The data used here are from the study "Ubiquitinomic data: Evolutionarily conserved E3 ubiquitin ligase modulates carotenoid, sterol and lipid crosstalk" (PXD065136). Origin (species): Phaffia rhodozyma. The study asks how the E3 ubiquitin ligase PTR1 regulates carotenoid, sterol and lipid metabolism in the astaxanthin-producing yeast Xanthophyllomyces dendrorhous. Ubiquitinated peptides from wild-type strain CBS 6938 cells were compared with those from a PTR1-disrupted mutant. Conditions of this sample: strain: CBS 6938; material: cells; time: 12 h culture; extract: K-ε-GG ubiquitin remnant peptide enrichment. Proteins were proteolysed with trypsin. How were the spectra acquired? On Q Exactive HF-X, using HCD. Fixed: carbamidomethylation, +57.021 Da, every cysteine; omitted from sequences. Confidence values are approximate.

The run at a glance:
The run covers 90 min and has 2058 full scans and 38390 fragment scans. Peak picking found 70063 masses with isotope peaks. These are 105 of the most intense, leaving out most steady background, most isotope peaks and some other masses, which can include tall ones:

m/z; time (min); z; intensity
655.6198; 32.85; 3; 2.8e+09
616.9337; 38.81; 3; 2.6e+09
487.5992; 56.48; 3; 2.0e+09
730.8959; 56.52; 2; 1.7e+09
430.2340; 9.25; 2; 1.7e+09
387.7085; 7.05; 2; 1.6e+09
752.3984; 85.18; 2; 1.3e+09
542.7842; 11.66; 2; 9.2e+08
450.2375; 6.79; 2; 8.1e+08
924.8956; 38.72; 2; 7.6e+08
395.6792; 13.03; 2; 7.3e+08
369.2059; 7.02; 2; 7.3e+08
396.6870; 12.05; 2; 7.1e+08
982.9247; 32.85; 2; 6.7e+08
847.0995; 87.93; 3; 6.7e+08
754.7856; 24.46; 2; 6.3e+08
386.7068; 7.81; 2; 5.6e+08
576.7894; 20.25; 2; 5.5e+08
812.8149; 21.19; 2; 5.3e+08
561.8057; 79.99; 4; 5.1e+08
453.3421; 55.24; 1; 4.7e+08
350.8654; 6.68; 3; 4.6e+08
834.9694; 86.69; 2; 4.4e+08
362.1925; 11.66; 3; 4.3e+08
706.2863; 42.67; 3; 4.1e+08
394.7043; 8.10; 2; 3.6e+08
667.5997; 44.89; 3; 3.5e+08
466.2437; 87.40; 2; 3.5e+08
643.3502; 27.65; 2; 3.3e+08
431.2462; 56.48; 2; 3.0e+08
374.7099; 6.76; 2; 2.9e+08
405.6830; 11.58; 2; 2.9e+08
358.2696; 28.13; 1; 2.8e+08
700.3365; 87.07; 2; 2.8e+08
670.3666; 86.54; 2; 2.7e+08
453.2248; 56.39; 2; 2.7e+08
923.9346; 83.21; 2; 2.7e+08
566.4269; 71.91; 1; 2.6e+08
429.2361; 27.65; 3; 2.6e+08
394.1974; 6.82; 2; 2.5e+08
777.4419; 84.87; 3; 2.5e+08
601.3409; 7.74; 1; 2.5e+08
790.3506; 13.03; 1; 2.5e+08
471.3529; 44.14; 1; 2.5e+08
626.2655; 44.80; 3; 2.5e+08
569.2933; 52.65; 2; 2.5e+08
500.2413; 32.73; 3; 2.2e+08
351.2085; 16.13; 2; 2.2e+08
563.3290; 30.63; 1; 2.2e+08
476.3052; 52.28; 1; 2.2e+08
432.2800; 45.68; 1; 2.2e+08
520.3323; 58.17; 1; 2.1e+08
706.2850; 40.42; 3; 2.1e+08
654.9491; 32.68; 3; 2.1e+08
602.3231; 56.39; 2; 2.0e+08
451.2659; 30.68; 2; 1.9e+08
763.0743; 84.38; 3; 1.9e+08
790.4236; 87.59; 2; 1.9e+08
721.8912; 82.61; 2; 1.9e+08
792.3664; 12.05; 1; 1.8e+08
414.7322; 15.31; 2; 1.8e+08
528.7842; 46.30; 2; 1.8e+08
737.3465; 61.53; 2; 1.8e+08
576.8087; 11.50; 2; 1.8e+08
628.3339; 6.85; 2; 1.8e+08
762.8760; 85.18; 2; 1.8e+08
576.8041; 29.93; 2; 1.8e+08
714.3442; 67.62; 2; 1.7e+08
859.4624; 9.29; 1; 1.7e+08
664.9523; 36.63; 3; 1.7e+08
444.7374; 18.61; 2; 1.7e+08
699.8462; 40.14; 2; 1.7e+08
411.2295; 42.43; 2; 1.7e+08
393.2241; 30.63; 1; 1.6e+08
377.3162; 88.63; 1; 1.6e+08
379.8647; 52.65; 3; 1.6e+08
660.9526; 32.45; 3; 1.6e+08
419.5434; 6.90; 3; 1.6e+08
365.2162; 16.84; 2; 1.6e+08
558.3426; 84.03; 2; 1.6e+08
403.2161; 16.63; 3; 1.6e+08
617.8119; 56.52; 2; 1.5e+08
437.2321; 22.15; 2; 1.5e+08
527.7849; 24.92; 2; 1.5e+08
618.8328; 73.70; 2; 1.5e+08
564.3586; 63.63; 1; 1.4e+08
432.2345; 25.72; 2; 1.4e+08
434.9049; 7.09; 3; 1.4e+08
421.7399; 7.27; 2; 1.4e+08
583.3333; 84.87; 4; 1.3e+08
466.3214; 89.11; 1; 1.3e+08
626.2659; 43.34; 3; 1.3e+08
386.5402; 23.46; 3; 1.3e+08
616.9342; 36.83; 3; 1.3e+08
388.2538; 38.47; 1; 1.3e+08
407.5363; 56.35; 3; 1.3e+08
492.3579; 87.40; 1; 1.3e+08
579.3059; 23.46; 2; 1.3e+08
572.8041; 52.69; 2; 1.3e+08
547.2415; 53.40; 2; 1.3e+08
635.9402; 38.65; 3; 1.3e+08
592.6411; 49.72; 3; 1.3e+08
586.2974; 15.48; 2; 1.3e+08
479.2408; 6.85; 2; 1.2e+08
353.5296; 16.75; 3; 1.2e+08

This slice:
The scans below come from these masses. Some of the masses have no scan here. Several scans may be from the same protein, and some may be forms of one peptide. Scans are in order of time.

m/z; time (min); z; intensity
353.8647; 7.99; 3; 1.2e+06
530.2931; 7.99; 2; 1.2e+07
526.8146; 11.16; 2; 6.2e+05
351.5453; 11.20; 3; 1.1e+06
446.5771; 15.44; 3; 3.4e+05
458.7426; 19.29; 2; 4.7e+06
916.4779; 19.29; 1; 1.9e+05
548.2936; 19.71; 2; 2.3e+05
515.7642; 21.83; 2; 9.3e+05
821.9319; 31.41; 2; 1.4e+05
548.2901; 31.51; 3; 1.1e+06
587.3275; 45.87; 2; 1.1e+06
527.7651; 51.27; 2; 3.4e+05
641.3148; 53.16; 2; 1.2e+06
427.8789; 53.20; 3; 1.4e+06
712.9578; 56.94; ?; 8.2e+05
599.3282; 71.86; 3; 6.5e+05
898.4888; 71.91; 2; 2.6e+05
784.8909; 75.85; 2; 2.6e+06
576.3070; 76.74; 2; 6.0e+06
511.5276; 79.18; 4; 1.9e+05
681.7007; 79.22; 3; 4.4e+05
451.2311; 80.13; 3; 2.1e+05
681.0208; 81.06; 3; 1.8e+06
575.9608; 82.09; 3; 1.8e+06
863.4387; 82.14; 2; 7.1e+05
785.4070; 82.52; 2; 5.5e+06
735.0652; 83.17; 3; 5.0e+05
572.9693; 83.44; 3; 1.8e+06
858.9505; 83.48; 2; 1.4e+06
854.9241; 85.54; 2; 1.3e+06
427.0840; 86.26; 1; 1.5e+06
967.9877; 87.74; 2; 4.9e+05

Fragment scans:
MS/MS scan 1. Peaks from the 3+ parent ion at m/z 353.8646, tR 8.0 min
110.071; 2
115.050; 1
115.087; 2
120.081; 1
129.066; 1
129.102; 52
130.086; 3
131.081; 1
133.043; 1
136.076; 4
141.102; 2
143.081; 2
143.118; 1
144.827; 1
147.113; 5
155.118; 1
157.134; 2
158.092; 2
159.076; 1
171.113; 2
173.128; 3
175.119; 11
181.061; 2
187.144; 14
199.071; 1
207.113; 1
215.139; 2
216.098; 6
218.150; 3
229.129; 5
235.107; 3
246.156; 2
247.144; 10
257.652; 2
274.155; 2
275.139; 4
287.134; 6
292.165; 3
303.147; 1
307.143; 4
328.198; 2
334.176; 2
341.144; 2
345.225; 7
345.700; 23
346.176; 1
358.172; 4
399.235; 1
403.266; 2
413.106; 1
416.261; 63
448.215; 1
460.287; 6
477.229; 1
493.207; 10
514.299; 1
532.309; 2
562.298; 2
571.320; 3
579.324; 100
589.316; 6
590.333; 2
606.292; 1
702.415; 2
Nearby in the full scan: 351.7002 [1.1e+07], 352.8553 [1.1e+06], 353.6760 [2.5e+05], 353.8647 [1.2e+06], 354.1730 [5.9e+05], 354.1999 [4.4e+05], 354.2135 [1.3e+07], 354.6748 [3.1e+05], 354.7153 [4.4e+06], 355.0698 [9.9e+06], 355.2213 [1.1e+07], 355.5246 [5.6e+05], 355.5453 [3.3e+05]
Identified fragments: y1-H2O (129.102) | y1-NH3 (130.086) | y1 (147.113) | b2-NH3 (199.071) | b2 (216.098) | y2 (218.150) | b3 (287.134) | b4-NH3 (341.144) | b4 (358.172) | y3 (460.287) | y4-H2O (571.320) | y5 (702.415)
Top hit: SQAAIEK[+114.0429]AK
Conf.: 90%

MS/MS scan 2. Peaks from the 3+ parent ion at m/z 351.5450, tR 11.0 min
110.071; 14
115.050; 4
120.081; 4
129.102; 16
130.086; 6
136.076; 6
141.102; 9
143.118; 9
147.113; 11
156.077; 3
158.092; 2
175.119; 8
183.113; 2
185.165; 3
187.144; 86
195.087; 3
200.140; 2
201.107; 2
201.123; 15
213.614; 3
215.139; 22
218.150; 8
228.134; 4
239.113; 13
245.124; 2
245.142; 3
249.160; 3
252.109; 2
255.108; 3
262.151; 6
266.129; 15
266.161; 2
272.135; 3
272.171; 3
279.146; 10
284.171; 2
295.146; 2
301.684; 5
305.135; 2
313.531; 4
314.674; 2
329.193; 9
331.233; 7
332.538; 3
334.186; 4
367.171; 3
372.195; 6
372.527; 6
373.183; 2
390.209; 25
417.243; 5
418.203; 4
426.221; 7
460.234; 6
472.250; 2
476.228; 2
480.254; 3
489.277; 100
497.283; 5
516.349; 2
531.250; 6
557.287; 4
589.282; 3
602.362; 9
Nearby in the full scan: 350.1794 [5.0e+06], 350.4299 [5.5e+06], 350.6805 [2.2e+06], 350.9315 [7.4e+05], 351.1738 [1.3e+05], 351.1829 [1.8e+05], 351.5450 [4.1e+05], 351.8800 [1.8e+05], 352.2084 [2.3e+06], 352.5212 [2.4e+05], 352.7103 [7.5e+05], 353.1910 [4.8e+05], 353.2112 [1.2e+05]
Identified fragments: imm. H (110.071) | y1-H2O (129.102) | y1-NH3 (130.086) | y1 (147.113) | y2-H2O (200.140) | y2-NH3 (201.123) | y2 (218.150) | b2 (239.113) | y3 (331.233) | b3 (367.171) | b4 (480.254)
Top hit: HTQLK[+114.0429]LAK
Conf.: 90%

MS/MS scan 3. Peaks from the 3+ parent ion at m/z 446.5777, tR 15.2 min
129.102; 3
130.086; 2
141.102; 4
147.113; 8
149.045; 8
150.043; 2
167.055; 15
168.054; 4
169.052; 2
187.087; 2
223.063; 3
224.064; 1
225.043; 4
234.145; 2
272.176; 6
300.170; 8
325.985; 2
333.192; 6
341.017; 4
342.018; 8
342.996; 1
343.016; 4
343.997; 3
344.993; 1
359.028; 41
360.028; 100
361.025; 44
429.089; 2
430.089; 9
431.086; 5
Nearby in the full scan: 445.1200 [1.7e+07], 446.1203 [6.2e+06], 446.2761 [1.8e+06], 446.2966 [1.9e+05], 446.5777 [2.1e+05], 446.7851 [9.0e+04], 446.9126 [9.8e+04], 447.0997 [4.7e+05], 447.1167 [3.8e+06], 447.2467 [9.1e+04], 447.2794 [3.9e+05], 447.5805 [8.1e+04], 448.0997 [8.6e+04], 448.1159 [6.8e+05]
Identified fragments: y1-H2O (129.102) | y1-NH3 (130.086) | y1 (147.113)
Top hit: QQEEIAHIK[+114.0429]K
Conf.: 50%
Could also be: QQEEIAHIKK[+114.0429], 10%
Positional isomers that this scan does not fully resolve.

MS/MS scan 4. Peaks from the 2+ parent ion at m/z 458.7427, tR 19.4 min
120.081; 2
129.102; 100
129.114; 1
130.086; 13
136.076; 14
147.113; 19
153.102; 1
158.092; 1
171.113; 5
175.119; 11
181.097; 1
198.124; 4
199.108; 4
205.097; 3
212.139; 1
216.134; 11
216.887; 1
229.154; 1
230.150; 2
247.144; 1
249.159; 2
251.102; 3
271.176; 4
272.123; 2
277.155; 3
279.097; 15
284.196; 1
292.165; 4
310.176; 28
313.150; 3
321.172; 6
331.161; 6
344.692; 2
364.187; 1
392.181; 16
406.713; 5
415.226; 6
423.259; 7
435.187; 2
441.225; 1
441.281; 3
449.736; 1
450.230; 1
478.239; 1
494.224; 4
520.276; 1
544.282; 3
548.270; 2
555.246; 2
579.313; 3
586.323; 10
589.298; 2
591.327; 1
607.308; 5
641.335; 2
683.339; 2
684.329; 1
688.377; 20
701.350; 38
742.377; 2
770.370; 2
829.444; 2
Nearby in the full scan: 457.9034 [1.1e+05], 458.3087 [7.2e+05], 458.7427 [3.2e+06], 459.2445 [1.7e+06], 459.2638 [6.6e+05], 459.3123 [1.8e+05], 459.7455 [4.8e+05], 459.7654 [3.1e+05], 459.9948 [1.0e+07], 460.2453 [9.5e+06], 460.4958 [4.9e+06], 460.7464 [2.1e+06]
Identified fragments: y1-H2O (129.102) | y1-NH3 (130.086) | imm. Y (136.076) | y1 (147.113) | b2-H2O (198.124) | b2-NH3 (199.108) | b2 (216.134) | int YL-CO (249.159) | int DY-CO (251.102) | int YL (277.155) | int DY (279.097) | y2-H2O (292.165) | y2 (310.176) | b3-H2O (313.150) | b3 (331.161) | int DYL (392.181) | y6-NH3 2+ (406.713) | y6 2+ (415.226) | y3 (423.259) | parent-H2O 2+ (449.736) | parent-NH3 2+ (450.230) | b4 (494.224) | int KDYL (520.276) | int DYLY (555.246) | a5 (579.313) | y4 (586.323) | b5-H2O (589.298) | b5 (607.308) | y5-H2O (683.339) | y5-NH3 (684.329) | y5 (701.350) | a6 (742.377) | b6 (770.370) | y6 (829.444)
Top hit: SKDYLYK
Conf.: 99%

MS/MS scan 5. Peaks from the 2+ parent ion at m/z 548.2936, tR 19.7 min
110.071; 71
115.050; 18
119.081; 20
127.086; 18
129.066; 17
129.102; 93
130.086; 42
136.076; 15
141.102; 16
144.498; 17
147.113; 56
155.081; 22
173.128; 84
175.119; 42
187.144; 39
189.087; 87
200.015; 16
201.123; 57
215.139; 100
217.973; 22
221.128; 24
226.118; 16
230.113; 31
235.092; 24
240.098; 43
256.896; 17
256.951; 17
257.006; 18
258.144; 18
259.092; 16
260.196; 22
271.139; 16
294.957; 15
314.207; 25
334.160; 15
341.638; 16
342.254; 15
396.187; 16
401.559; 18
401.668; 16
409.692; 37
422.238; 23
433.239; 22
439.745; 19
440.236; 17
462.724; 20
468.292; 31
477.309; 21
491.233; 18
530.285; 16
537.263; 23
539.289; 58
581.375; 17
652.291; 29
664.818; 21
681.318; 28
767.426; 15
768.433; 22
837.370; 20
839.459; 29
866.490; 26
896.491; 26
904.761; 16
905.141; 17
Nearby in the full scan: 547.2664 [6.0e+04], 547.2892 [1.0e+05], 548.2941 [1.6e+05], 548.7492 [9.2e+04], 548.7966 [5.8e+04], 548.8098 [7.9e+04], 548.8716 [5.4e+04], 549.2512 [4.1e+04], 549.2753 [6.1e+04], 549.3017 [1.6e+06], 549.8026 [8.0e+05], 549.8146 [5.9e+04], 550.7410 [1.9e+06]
Identified fragments: imm. H (110.071) | y1-H2O (129.102) | y1-NH3 (130.086) | y1 (147.113) | b2-NH3 (240.098) | y2 (260.196) | b7-H2O 2+ (409.692) | y4 (468.292) | parent-H2O 2+ (539.289) | y5 (581.375) | b6-H2O (681.318) | y7 (839.459)
Top hit: QQEEIAHIK
Conf.: 98%

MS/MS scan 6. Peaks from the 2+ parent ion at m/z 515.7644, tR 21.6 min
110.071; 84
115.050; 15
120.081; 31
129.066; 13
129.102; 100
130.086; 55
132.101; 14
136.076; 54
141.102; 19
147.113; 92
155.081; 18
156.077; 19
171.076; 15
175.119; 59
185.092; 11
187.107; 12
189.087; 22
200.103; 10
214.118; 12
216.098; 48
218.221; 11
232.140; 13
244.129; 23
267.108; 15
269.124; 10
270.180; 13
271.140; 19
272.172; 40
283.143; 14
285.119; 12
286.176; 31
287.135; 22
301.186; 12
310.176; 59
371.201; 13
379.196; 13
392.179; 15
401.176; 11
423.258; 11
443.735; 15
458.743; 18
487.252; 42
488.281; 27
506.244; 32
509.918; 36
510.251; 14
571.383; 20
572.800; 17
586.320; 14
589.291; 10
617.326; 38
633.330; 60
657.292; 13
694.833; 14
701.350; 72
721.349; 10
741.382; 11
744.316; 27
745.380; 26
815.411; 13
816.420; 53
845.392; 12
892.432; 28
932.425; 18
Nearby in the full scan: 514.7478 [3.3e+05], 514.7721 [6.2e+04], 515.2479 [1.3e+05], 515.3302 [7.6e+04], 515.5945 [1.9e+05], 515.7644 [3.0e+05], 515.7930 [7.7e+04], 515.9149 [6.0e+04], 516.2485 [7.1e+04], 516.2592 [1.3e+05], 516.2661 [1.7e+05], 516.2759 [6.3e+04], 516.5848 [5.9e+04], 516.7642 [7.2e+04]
Relative to scan 4, the neutral mass is about 114.04 Da heavier. The peaks in common include that scan's y1, y2, y3, y4 and y5. Moved by the same mass: that scan's b5 to 721.349.
Identified fragments: y1-H2O (129.102) | y1-NH3 (130.086) | imm. Y (136.076) | y1 (147.113) | y2 (310.176) | int DYL (392.179) | y3 (423.258) | y4 (586.320) | y5 (701.350) | b5 (721.349)
Top hit: SK[+114.0429]DYLYK
Conf.: 99%

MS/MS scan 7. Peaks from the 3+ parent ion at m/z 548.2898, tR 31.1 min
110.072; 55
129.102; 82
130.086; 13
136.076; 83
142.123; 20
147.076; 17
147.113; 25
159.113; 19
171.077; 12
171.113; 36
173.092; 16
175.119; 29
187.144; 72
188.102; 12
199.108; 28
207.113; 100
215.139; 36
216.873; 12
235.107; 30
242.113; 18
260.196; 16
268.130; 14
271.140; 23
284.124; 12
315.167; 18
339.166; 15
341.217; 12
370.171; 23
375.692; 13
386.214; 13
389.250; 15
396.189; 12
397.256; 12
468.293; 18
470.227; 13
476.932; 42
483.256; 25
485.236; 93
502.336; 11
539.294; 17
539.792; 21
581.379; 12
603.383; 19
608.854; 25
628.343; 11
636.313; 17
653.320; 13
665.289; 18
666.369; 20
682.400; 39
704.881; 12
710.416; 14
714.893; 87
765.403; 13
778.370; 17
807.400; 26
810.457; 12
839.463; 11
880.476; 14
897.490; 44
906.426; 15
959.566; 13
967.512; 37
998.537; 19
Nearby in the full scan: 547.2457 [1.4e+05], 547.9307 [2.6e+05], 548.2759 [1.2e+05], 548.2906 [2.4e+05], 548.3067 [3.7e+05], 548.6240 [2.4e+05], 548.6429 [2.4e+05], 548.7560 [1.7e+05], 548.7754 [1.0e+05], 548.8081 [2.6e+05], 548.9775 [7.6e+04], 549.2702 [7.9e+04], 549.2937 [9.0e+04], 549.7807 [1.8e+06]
Against scan 5, this peptide measures about 547.27 Da heavier. Recurring here: scan 5's y1, y2, y4, y5 and y7.
Identified fragments: imm. H (110.072) | y1-H2O (129.102) | y1-NH3 (130.086) | imm. Y (136.076) | y1 (147.113) | a2 (207.113) | b2 (235.107) | y2 (260.196) | y3 (397.256) | y4 (468.293) | y5 (581.379) | y11 2+ (704.881) | y6 (710.416) | y7 (839.463) | y8 (967.512)
Top hit: AYAK[+114.0429]QQEEIAHIK
Conf.: 99%

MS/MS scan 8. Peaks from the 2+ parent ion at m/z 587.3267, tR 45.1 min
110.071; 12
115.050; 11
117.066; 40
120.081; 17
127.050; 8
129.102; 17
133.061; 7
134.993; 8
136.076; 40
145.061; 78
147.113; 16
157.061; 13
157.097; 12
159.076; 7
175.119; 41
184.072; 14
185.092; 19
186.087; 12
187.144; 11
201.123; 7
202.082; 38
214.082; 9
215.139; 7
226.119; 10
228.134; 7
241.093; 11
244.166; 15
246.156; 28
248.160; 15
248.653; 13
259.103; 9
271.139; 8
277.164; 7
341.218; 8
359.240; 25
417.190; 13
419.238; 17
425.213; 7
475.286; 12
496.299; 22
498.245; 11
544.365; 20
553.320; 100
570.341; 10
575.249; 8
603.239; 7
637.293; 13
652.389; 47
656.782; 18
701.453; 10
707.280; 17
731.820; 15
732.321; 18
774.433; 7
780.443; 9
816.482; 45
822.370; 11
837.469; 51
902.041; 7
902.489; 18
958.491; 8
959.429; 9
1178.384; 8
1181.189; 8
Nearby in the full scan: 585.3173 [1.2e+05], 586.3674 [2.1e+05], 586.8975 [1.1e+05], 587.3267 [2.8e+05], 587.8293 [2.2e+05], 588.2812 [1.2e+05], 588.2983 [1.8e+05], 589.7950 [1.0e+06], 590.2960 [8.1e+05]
Identified fragments: y1-H2O (129.102) | y1 (147.113) | y2 (248.160) | y4 (475.286) | y6 (701.453) | y7 (816.482)
Top hit: DK[+114.0429]DIINLTK
Conf.: 90%
Probable second peptide in the scan: SPLPDYQHGQPDSYR/3 at m/z 587.27, with y1 (175.119) | b2 (185.092) | y3 (425.213) | y5 (637.293) | y7 (822.370) | y8 (959.429)

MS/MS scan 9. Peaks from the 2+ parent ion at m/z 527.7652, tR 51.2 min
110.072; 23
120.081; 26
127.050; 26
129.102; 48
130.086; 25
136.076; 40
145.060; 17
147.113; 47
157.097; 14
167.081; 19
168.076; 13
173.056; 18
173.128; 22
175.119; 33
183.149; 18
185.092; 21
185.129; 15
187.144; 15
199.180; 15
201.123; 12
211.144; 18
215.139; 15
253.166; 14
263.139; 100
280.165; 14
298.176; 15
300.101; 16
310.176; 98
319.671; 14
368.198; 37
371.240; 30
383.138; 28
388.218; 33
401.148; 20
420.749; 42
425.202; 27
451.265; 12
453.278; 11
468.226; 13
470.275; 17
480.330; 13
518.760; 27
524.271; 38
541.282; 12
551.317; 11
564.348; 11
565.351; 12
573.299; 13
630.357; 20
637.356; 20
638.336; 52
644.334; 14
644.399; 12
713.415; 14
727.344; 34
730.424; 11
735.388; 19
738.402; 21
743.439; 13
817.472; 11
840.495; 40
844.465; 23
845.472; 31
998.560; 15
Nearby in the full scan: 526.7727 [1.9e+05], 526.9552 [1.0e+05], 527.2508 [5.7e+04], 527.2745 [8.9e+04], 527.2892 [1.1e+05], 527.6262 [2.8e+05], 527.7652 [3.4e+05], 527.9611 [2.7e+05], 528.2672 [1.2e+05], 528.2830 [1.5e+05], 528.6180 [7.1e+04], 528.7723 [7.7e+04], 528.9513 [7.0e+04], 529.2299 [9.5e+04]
Identified fragments: y1-H2O (129.102) | y1-NH3 (130.086) | imm. Y (136.076) | y1 (147.113) | b2-H2O (168.076) | b3-NH3 (300.101) | y2 (310.176) | b4-NH3 (401.148) | y3 (425.202) | parent-H2O 2+ (518.760) | y4 (524.271) | y5 (637.356) | b7-H2O (727.344) | y6 (738.402)
Top hit: QGMTIVDYK
Conf.: 99%

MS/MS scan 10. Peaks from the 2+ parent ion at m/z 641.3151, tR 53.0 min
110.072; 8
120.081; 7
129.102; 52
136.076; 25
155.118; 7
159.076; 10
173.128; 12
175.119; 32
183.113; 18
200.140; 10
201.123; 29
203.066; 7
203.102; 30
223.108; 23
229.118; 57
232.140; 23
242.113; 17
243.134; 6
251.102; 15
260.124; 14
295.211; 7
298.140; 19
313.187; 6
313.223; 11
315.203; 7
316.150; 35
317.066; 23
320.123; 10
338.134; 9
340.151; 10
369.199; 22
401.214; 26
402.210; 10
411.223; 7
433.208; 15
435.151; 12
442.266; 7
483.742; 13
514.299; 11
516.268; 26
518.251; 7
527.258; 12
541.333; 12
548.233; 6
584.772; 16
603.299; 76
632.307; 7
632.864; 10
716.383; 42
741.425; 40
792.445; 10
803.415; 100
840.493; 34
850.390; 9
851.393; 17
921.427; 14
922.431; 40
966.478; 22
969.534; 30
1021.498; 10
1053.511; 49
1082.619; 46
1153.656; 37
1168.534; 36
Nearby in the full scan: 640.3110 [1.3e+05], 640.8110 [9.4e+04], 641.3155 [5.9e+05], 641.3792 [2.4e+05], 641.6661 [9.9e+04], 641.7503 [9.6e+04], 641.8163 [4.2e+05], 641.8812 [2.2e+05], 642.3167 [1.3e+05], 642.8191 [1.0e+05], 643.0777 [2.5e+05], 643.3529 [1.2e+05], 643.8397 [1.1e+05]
Identified fragments: imm. H (110.072) | imm. F (120.081) | imm. Y (136.076) | y1 (175.119) | a2 (201.123) | int DS (203.066) | int SY-CO (223.108) | b2 (229.118) | y2 (232.140) | int SY (251.102) | b3-H2O (298.140) | b3 (316.150) | int SYS-H2O (320.123) | int SYS (338.134) | y3 (369.199) | y7 2+ (402.210) | y8 2+ (483.742) | y4 (516.268) | y9-H2O 2+ (518.251) | y9 2+ (527.258) | b5-H2O (548.233) | y10 2+ (584.772) | y5 (603.299) | parent-H2O 2+ (632.307) | y6 (716.383) | y7 (803.415) | y8 (966.478) | y9 (1053.511) | y10 (1168.534)
Top hit: IDSYSLSFHGR
Conf.: 99%

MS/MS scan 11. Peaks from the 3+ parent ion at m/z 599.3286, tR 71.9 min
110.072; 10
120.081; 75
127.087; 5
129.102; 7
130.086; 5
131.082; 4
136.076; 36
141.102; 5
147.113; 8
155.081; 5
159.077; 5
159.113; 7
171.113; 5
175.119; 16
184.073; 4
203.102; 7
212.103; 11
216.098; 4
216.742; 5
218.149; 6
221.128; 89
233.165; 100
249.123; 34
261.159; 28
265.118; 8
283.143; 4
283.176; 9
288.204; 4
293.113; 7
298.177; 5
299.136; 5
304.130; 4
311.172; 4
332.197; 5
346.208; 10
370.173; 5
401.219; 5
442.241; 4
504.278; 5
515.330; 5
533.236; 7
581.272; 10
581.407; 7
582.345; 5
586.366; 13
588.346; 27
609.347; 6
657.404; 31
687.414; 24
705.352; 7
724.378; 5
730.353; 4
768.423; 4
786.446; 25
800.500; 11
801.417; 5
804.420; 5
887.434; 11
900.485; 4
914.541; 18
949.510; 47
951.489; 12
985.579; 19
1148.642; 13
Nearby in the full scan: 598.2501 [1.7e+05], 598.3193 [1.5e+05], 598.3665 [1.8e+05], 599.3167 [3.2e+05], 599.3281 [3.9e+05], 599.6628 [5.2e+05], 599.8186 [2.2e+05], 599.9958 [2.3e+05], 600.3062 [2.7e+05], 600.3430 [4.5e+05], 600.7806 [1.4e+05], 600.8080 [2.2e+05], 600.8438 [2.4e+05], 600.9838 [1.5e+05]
Identified fragments: imm. F (120.081) | y1-H2O (129.102) | y1-NH3 (130.086) | int AS-CO (131.082) | imm. Y (136.076) | y1 (147.113) | int AS (159.077) | int SAG (216.098) | y2 (218.149) | a2 (233.165) | b2 (261.159) | int TY (265.118) | b3 (332.197) | y3 (346.208) | b4-H2O (401.219) | int K[+114.0429]QA (442.241) | y4 (588.346) | y5 (687.414) | y13-NH3 2+ (724.378) | y6 (800.500) | y7 (914.541) | y8 (985.579) | y9 (1148.642)
Top hit: FIASAGTYANLVK[+114.0429]QAK
Conf.: 99%

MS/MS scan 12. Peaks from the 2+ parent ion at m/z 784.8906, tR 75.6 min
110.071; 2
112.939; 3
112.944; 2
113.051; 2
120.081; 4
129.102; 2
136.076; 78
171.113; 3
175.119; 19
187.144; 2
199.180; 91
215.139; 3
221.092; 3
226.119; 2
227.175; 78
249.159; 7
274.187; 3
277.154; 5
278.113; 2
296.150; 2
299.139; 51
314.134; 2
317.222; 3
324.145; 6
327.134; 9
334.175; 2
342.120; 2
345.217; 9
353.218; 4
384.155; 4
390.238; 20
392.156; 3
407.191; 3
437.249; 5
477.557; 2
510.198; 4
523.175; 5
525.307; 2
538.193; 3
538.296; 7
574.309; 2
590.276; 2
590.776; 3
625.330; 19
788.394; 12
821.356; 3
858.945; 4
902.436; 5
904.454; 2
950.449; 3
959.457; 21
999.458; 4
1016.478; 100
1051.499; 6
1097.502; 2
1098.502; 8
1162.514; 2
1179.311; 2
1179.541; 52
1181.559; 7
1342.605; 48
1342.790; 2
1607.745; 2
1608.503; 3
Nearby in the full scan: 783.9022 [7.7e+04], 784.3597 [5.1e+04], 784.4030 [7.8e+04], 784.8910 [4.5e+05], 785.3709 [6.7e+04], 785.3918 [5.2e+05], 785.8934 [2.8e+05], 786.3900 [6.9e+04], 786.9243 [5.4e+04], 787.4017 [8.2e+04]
Identified fragments: imm. Y (136.076) | y1 (175.119) | a2 (199.180) | int YG (221.092) | b2 (227.175) | int IY-CO (249.159) | y2 (274.187) | int IY (277.154) | int NY (278.113) | int YY-CO (299.139) | int YY (327.134) | int YYG (384.155) | b3 (390.238) | int YGGN (392.156) | y3 (437.249) | y4 (538.296) | y10 2+ (590.276) | y10 2+ isotope (590.776) | y5 (625.330) | y6 (788.394) | y7 (902.436) | y8 (959.457) | y9-NH3 (999.458) | y9 (1016.478) | y10-NH3 (1162.514) | y10 (1179.541) | y11 (1342.605)
Top hit: LIYYGGNYSTYVR
Conf.: 99%

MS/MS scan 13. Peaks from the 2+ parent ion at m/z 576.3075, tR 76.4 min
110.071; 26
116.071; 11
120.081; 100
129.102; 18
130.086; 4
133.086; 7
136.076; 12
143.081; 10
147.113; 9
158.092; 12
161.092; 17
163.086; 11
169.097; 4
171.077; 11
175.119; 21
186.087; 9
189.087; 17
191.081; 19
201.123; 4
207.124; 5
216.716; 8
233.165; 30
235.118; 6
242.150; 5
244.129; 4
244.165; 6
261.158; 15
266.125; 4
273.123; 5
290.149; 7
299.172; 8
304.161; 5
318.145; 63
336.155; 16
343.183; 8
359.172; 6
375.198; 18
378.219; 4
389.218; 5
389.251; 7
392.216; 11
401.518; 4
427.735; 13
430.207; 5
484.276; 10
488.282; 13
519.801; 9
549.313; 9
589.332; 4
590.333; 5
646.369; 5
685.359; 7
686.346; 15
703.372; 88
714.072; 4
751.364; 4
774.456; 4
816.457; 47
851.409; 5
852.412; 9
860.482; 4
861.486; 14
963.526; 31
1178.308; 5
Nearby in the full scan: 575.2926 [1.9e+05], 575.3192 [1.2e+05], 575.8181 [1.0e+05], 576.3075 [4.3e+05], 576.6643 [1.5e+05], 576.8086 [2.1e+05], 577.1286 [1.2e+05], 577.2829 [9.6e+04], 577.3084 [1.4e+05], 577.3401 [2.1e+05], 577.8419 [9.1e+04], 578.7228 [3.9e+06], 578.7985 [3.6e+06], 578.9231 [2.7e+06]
Identified fragments: imm. F (120.081) | y1-NH3 (158.092) | a2 (161.092) | b2-H2O (171.077) | y1 (175.119) | b2 (189.087) | int SI (201.123) | int FL-CO (233.165) | int LQ (242.150) | int FL (261.158) | y2 (304.161) | b3-H2O (318.145) | b3 (336.155) | y6-H2O 2+ (343.183) | y3 (375.198) | int FLQ (389.218) | y4 (488.282) | y6-H2O (685.359) | y6-NH3 (686.346) | y6 (703.372) | y7 (816.457) | y8 (963.526)
Top hit: STFLQSIAER
Conf.: 99%

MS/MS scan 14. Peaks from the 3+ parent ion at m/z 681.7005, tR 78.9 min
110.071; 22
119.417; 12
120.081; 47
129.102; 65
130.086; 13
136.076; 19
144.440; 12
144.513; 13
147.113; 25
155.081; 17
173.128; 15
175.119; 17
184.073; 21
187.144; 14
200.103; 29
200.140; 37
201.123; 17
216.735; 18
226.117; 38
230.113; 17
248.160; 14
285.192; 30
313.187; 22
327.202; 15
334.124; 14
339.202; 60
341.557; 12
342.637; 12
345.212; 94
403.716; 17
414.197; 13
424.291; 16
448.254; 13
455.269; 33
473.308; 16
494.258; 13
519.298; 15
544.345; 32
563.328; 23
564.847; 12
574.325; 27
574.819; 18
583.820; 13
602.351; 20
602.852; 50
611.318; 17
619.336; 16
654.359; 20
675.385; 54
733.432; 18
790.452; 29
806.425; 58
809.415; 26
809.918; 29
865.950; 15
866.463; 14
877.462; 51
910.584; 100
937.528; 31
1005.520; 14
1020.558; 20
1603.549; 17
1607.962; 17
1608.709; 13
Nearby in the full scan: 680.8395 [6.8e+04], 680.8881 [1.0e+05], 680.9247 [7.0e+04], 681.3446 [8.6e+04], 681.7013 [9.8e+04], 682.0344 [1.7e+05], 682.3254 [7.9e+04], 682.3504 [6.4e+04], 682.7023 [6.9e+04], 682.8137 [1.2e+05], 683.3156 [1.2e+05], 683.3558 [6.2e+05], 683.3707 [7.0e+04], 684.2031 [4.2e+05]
Identified fragments: imm. H (110.071) | imm. F (120.081) | y1-H2O (129.102) | y1-NH3 (130.086) | y1 (147.113) | b3 (200.103) | int AK (200.140) | int TQ (230.113) | y2 (248.160) | a4 (285.192) | b4 (313.187) | y3-H2O (327.202) | int AMM (334.124) | y3 (345.212) | y7 2+ (403.716) | y4 (473.308) | y9-H2O 2+ (494.258) | y5 (544.345) | b6 (563.328) | b12-H2O 2+ (574.819) | b12 2+ (583.820) | b13 2+ (619.336) | y6 (675.385) | b8 (733.432) | b9 (790.452) | y7 (806.425) | y15 2+ (809.415) | y15 2+ isotope (809.918) | y16 2+ (865.950) | y8 (877.462) | b10 (937.528) | y9 (1005.520) | b11-H2O (1020.558)
Top hit: AGAILHGLGFTQAMMAKPTK
Conf.: 99%

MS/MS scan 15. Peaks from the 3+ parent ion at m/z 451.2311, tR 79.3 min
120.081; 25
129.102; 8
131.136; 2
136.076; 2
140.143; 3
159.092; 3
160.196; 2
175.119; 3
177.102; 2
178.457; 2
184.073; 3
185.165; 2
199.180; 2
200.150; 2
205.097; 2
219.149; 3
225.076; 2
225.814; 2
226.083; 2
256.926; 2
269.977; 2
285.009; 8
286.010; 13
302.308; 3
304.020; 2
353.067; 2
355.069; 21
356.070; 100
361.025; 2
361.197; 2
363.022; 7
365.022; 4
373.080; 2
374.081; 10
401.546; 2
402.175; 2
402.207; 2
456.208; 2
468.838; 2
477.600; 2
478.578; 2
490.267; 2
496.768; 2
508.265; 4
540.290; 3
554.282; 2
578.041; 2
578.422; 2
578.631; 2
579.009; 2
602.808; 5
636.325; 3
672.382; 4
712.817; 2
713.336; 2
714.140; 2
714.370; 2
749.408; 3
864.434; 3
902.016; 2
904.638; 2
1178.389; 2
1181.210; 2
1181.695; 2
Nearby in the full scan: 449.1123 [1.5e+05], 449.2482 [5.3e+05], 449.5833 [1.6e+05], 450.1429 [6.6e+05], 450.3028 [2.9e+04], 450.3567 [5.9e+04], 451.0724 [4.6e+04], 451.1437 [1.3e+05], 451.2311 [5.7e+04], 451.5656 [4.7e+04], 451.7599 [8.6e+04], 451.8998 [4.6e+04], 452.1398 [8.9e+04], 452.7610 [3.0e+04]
Identified fragments: imm. F (120.081) | imm. W (159.092) | y1 (175.119) | y2 (361.197) | y9 3+ (402.207) | y7 2+ (496.768) | y3 (508.265) | y8 2+ (554.282) | y9 2+ (602.808) | y4 (636.325) | y5 (749.408) | y6 (864.434)
Top hit: FPDKDIQFWR
Conf.: 99%

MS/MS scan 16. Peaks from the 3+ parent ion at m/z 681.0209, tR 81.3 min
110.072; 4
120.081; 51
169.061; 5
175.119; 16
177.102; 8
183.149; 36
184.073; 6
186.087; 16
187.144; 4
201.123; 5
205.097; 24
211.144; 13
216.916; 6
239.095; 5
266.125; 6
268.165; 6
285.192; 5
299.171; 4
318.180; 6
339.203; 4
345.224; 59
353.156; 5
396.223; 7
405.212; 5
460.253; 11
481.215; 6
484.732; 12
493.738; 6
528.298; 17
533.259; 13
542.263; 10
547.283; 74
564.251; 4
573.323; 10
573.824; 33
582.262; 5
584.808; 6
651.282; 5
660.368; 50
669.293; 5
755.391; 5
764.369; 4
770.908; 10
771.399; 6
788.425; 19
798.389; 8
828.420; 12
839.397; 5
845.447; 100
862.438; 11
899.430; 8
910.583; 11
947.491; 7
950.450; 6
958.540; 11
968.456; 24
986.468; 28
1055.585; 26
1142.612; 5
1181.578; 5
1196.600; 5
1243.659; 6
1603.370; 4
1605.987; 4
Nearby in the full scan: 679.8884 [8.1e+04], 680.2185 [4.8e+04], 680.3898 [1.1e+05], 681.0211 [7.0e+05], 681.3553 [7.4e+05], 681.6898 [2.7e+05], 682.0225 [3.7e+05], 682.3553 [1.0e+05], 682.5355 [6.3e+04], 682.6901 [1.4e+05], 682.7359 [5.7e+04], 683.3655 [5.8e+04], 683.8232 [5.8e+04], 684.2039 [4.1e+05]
Identified fragments: imm. H (110.072) | imm. F (120.081) | y1 (175.119) | a2 (177.102) | int PI-CO (183.149) | int GQ (186.087) | int LS (201.123) | b2 (205.097) | int PI (211.144) | int HQ (266.125) | int PIG (268.165) | int IGQ (299.171) | b3 (318.180) | y3 (345.224) | int SGAH (353.156) | int PIGQ (396.223) | b4 (405.212) | y4 (460.253) | b10-H2O 2+ (484.732) | b10 2+ (493.738) | y10 2+ (528.298) | b11-H2O 2+ (533.259) | b11 2+ (542.263) | y5 (547.283) | y6 (660.368) | y7-NH3 (771.399) | y7 (788.425) | b8 (798.389) | y8-NH3 (828.420) | y8 (845.447) | y17 2+ (862.438) | b9 (899.430) | y19 2+ (947.491) | y9 (958.540) | b10-H2O (968.456) | b10 (986.468) | y10 (1055.585) | y11 (1142.612) | b12 (1196.600) | y12 (1243.659)
Top hit: FGLSGAHQTSPIGQLSDGLR
Conf.: 99%

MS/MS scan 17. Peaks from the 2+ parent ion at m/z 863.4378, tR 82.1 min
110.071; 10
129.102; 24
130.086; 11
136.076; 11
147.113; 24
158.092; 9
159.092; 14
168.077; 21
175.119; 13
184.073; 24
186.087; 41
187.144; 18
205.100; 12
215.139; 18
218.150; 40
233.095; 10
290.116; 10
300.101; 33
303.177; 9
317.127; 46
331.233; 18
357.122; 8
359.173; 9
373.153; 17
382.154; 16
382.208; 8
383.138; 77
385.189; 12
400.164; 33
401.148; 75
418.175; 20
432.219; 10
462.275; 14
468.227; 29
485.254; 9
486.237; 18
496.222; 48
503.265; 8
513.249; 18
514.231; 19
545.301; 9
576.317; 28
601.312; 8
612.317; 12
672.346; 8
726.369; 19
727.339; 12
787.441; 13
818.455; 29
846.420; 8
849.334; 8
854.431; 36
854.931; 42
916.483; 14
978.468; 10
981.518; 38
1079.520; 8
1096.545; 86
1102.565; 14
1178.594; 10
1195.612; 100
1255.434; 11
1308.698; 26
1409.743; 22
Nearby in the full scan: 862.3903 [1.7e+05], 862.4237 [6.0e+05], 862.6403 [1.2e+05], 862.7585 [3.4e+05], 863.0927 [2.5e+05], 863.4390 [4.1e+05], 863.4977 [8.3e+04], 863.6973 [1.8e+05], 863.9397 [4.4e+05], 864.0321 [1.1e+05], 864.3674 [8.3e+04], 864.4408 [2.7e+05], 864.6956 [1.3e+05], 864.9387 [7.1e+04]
Compared with scan 9, this peptide measures about 671.35 Da heavier. Recurring here: that scan's y1. Shifted by that mass: that scan's y2 to 981.518 (y7 here), y3 to 1096.545 (y8 here), y4 to 1195.612 (y9 here), y5 to 1308.698 (y10 here), y6 to 1409.743 (y11 here).
Identified fragments: y1-H2O (129.102) | y1-NH3 (130.086) | imm. Y (136.076) | y1 (147.113) | a2 (158.092) | b2-H2O (168.077) | b2 (186.087) | int TI-CO (187.144) | int MT-CO (205.100) | int TI (215.139) | y2 (218.150) | int MT (233.095) | int GMT (290.116) | b3-NH3 (300.101) | b3 (317.127) | y3 (331.233) | int NML (359.173) | b4-H2O (400.164) | b4-NH3 (401.148) | b4 (418.175) | y4 (462.275) | b5-H2O (513.249) | b5-NH3 (514.231) | y5 (576.317) | int K[+114.0429]NML (601.312) | b6-H2O (612.317) | b7-H2O (727.339) | y6 (818.455) | parent-H2O 2+ (854.431) | parent-NH3 2+ (854.931) | y7 (981.518) | y8-NH3 (1079.520) | y8 (1096.545) | y9-NH3 (1178.594) | y9 (1195.612) | y10 (1308.698) | y11 (1409.743)
Top hit: QGMTIVDYK[+114.0429]NMLAK
Conf.: 99%

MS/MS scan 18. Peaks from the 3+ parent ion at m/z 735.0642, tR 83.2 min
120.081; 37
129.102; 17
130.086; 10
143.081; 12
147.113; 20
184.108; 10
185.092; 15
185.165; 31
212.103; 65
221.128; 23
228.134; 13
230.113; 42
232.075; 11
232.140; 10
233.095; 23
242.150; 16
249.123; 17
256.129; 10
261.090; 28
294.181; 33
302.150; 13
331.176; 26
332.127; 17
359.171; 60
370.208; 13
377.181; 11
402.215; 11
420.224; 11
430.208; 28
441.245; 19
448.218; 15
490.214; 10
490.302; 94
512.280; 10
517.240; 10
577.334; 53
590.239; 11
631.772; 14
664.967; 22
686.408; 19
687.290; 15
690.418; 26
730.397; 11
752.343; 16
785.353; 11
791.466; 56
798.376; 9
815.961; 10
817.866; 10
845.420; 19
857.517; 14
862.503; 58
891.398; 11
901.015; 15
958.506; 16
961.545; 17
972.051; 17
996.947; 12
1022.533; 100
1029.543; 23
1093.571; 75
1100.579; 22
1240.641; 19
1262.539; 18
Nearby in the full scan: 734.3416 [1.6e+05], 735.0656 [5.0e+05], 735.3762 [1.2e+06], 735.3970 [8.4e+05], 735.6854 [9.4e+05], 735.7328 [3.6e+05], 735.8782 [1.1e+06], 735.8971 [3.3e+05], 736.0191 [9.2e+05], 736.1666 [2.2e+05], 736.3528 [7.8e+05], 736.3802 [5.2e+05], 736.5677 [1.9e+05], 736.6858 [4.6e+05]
Identified fragments: imm. F (120.081) | y1-H2O (129.102) | y1-NH3 (130.086) | y1 (147.113) | a2 (233.095) | b2 (261.090) | y2 (294.181) | b3 (332.127) | y13 2+ (815.961) | y15 2+ (901.015) | y7 (961.545) | y17 2+ (972.051)
Top hit: MEAAGLIEEVAKPK[+114.0429]QISFK
Conf.: 90%

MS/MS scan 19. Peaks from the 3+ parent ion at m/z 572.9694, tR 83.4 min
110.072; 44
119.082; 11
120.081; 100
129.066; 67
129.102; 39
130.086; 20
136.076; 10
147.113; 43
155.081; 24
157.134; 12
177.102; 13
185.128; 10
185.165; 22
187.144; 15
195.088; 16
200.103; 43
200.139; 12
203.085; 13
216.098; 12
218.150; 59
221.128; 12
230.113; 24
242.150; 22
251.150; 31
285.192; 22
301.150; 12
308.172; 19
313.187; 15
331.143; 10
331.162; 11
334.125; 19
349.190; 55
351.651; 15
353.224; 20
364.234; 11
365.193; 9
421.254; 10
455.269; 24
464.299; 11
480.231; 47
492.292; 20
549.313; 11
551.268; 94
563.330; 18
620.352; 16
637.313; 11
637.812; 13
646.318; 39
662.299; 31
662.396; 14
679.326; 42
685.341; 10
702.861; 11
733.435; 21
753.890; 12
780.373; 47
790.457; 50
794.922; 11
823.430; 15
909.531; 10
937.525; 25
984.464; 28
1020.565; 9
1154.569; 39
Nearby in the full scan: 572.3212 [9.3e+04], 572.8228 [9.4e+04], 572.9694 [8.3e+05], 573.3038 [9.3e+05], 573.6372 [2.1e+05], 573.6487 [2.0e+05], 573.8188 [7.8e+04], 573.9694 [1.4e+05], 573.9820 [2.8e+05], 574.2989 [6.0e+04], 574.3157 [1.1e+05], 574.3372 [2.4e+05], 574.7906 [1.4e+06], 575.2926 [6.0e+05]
Relative to scan 14, the neutral mass is about 326.19 Da lighter. The peaks in common include scan 14's b3, b4, b6, b8, b9, b10 and y1. Moved by the same mass: scan 14's y5 to 218.150 (y2 here), y6 to 349.190 (y3 here), y7 to 480.231 (y4 here), y8 to 551.268 (y5 here), y9 to 679.326 (y6 here).
Identified fragments: imm. H (110.072) | imm. F (120.081) | b2 (129.066) | y1-H2O (129.102) | y1-NH3 (130.086) | y1 (147.113) | int AI-CO (157.134) | int AI (185.128) | int HG (195.088) | b3 (200.103) | y2-H2O (200.139) | int AM (203.085) | y2 (218.150) | int TQ (230.113) | int GAI (242.150) | int LH (251.150) | a4 (285.192) | int TQA (301.150) | int LHG (308.172) | b4 (313.187) | int QAM (331.143) | int AMM (334.125) | y3 (349.190) | int ILH (364.234) | int HGLG (365.193) | int ILHG (421.254) | y4 (480.231) | y5 (551.268) | b6 (563.330) | b7 (620.352) | y12-H2O 2+ (637.313) | y12-H2O 2+ isotope (637.812) | y12 2+ (646.318) | y6-NH3 (662.299) | y6 (679.326) | y13 2+ (702.861) | b8 (733.435) | y7 (780.373) | b9 (790.457) | y15 2+ (794.922) | y16 2+ (823.430) | a10 (909.531) | b10 (937.525) | y9 (984.464) | b11-H2O (1020.565) | y11 (1154.569)
Top hit: AGAILHGLGFTQAMMAK
Conf.: 99%

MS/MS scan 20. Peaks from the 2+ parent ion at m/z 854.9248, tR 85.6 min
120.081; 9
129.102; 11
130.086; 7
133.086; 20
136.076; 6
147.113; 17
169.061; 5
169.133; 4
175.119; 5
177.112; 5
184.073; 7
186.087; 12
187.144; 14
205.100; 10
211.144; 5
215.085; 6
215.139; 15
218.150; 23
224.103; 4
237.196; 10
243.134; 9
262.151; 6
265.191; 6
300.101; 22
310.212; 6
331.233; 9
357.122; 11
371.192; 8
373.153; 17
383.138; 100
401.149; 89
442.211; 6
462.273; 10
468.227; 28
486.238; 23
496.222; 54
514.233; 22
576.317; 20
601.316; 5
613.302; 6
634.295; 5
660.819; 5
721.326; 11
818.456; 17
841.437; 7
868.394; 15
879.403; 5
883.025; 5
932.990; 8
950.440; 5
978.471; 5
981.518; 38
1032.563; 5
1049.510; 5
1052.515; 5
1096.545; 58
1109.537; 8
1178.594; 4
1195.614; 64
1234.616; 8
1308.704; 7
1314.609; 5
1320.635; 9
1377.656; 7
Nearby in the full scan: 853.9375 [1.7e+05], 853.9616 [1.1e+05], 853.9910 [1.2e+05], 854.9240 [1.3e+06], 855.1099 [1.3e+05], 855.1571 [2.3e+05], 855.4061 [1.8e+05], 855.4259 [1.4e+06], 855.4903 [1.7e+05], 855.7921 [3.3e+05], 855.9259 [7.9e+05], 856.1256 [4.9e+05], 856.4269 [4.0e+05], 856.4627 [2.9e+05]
Relative to scan 17, this peptide measures about 17.03 Da lighter. Recurring here: scan 17's y3, y4, y5, y6, y7, y8, y9 and y10. Moved by the same mass: scan 17's b2 to 169.061, b3 to 300.101, b4 to 401.149.
Identified fragments: y1-H2O (129.102) | y1-NH3 (130.086) | imm. Y (136.076) | y1 (147.113) | b2 (169.061) | int TI-CO (187.144) | int TI (215.139) | y2 (218.150) | b3 (300.101) | y3 (331.233) | a4 (373.153) | b4-H2O (383.138) | b4 (401.149) | y4 (462.273) | a5 (486.238) | b5-H2O (496.222) | b5 (514.233) | y5 (576.317) | int K[+114.0429]NML (601.316) | b6 (613.302) | y6 (818.456) | y7 (981.518) | y8 (1096.545) | y9-NH3 (1178.594) | y9 (1195.614) | y10 (1308.704)
Top hit: [-17.0265]-QGMTIVDYK[+114.0429]NMLAK
Conf.: 99%

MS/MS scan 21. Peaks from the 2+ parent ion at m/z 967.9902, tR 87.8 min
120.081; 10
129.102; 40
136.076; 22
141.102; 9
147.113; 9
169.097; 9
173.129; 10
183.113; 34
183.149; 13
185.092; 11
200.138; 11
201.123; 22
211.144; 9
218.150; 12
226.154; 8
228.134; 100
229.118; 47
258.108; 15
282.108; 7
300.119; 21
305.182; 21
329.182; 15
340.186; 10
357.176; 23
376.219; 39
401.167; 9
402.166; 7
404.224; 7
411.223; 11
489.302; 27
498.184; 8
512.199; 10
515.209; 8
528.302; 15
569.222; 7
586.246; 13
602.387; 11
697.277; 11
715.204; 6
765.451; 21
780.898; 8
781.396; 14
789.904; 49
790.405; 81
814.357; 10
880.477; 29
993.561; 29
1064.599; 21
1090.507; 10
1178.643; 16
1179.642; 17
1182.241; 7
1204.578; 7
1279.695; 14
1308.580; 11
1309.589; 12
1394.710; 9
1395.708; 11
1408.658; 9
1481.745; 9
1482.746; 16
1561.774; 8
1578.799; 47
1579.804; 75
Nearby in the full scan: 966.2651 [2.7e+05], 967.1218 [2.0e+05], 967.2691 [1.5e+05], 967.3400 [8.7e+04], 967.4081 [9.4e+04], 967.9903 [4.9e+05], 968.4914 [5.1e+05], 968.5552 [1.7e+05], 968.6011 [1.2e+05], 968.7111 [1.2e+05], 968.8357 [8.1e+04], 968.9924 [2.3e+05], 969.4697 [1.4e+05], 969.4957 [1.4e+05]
Identified fragments: y1-H2O (129.102) | imm. Y (136.076) | y1 (147.113) | int PS (185.092) | a3 (200.138) | y2-NH3 (201.123) | y2 (218.150) | b3 (228.134) | int VE (229.118) | int PSD-H2O (282.108) | int PSD (300.119) | y3 (305.182) | a4 (329.182) | b4 (357.176) | y4 (376.219) | int PSDT (401.167) | y5 (489.302) | int PSDTN (515.209) | int PSDTNA (586.246) | y6 (602.387) | y7 (765.451) | y15-H2O 2+ (780.898) | y15-NH3 2+ (781.396) | y15 2+ (789.904) | y15 2+ isotope (790.405) | y8 (880.477) | y9 (993.561) | y10 (1064.599) | y11 (1178.643) | y11 isotope (1179.642) | y12 (1279.695) | y13 (1394.710) | y13 isotope (1395.708) | y14 (1481.745) | y15-NH3 (1561.774) | y15 (1578.799) | y15 isotope (1579.804)
Top hit: GAVEPSDTNALDYIIASAK
Conf.: 99%

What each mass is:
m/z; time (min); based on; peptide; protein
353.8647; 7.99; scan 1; SQAAIEK[+114.0429]AK; ABC
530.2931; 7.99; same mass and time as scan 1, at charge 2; SQAAIEK[+114.0429]AK; ABC
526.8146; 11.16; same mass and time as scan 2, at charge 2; HTQLK[+114.0429]LAK; ABC
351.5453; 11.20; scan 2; HTQLK[+114.0429]LAK; ABC
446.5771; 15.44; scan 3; QQEEIAHIK[+114.0429]K (uncertain); ABC, if the peptide is right
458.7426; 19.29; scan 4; SKDYLYK; ABC
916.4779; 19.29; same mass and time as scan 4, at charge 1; SKDYLYK; ABC
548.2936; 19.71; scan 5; QQEEIAHIK; ABC
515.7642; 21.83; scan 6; SK[+114.0429]DYLYK; ABC
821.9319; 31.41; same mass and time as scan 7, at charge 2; AYAK[+114.0429]QQEEIAHIK; ABC
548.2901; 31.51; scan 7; AYAK[+114.0429]QQEEIAHIK; ABC
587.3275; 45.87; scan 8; DK[+114.0429]DIINLTK; ABC
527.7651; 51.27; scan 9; QGMTIVDYK; ABC
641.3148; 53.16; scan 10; IDSYSLSFHGR; ABC
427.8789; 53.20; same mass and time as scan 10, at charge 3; IDSYSLSFHGR; ABC
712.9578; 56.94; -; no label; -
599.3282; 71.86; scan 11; FIASAGTYANLVK[+114.0429]QAK; ABC
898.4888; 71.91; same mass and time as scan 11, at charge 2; FIASAGTYANLVK[+114.0429]QAK; ABC
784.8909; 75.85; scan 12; LIYYGGNYSTYVR; ABC
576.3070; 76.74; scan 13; STFLQSIAER; ABC
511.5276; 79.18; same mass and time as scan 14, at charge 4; AGAILHGLGFTQAMMAKPTK; ABC
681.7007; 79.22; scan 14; AGAILHGLGFTQAMMAKPTK; ABC
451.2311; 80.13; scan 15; FPDKDIQFWR; ABC
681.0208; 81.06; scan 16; FGLSGAHQTSPIGQLSDGLR; ABC
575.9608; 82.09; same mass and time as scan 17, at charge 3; QGMTIVDYK[+114.0429]NMLAK; ABC
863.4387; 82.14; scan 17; QGMTIVDYK[+114.0429]NMLAK; ABC
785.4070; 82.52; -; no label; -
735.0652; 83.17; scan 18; MEAAGLIEEVAKPK[+114.0429]QISFK; ABC
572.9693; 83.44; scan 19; AGAILHGLGFTQAMMAK; ABC
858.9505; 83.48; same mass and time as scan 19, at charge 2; AGAILHGLGFTQAMMAK; ABC
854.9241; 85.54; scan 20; [-17.0265]-QGMTIVDYK[+114.0429]NMLAK; ABC
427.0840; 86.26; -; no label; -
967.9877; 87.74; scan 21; GAVEPSDTNALDYIIASAK; ABC

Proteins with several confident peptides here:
- Scans 1, 2, 4, 5, 6, 7, 8, 9, 10, 11, 12, 13, 14, 15, 16, 17, 18, 19, 20 and 21: 18 peptides of ATP binding cassette (ABC, J7HHH9, Phaffia rhodozyma). These scans cover residues 79-89, 116-125, 140-158, 201-220, 297-309, 321-333, 335-350, 359-377, 402-408, 451-458, 485-494, 500-519, 585-607 and 609-617 of its 623 residues. Scan 3 may belong here too.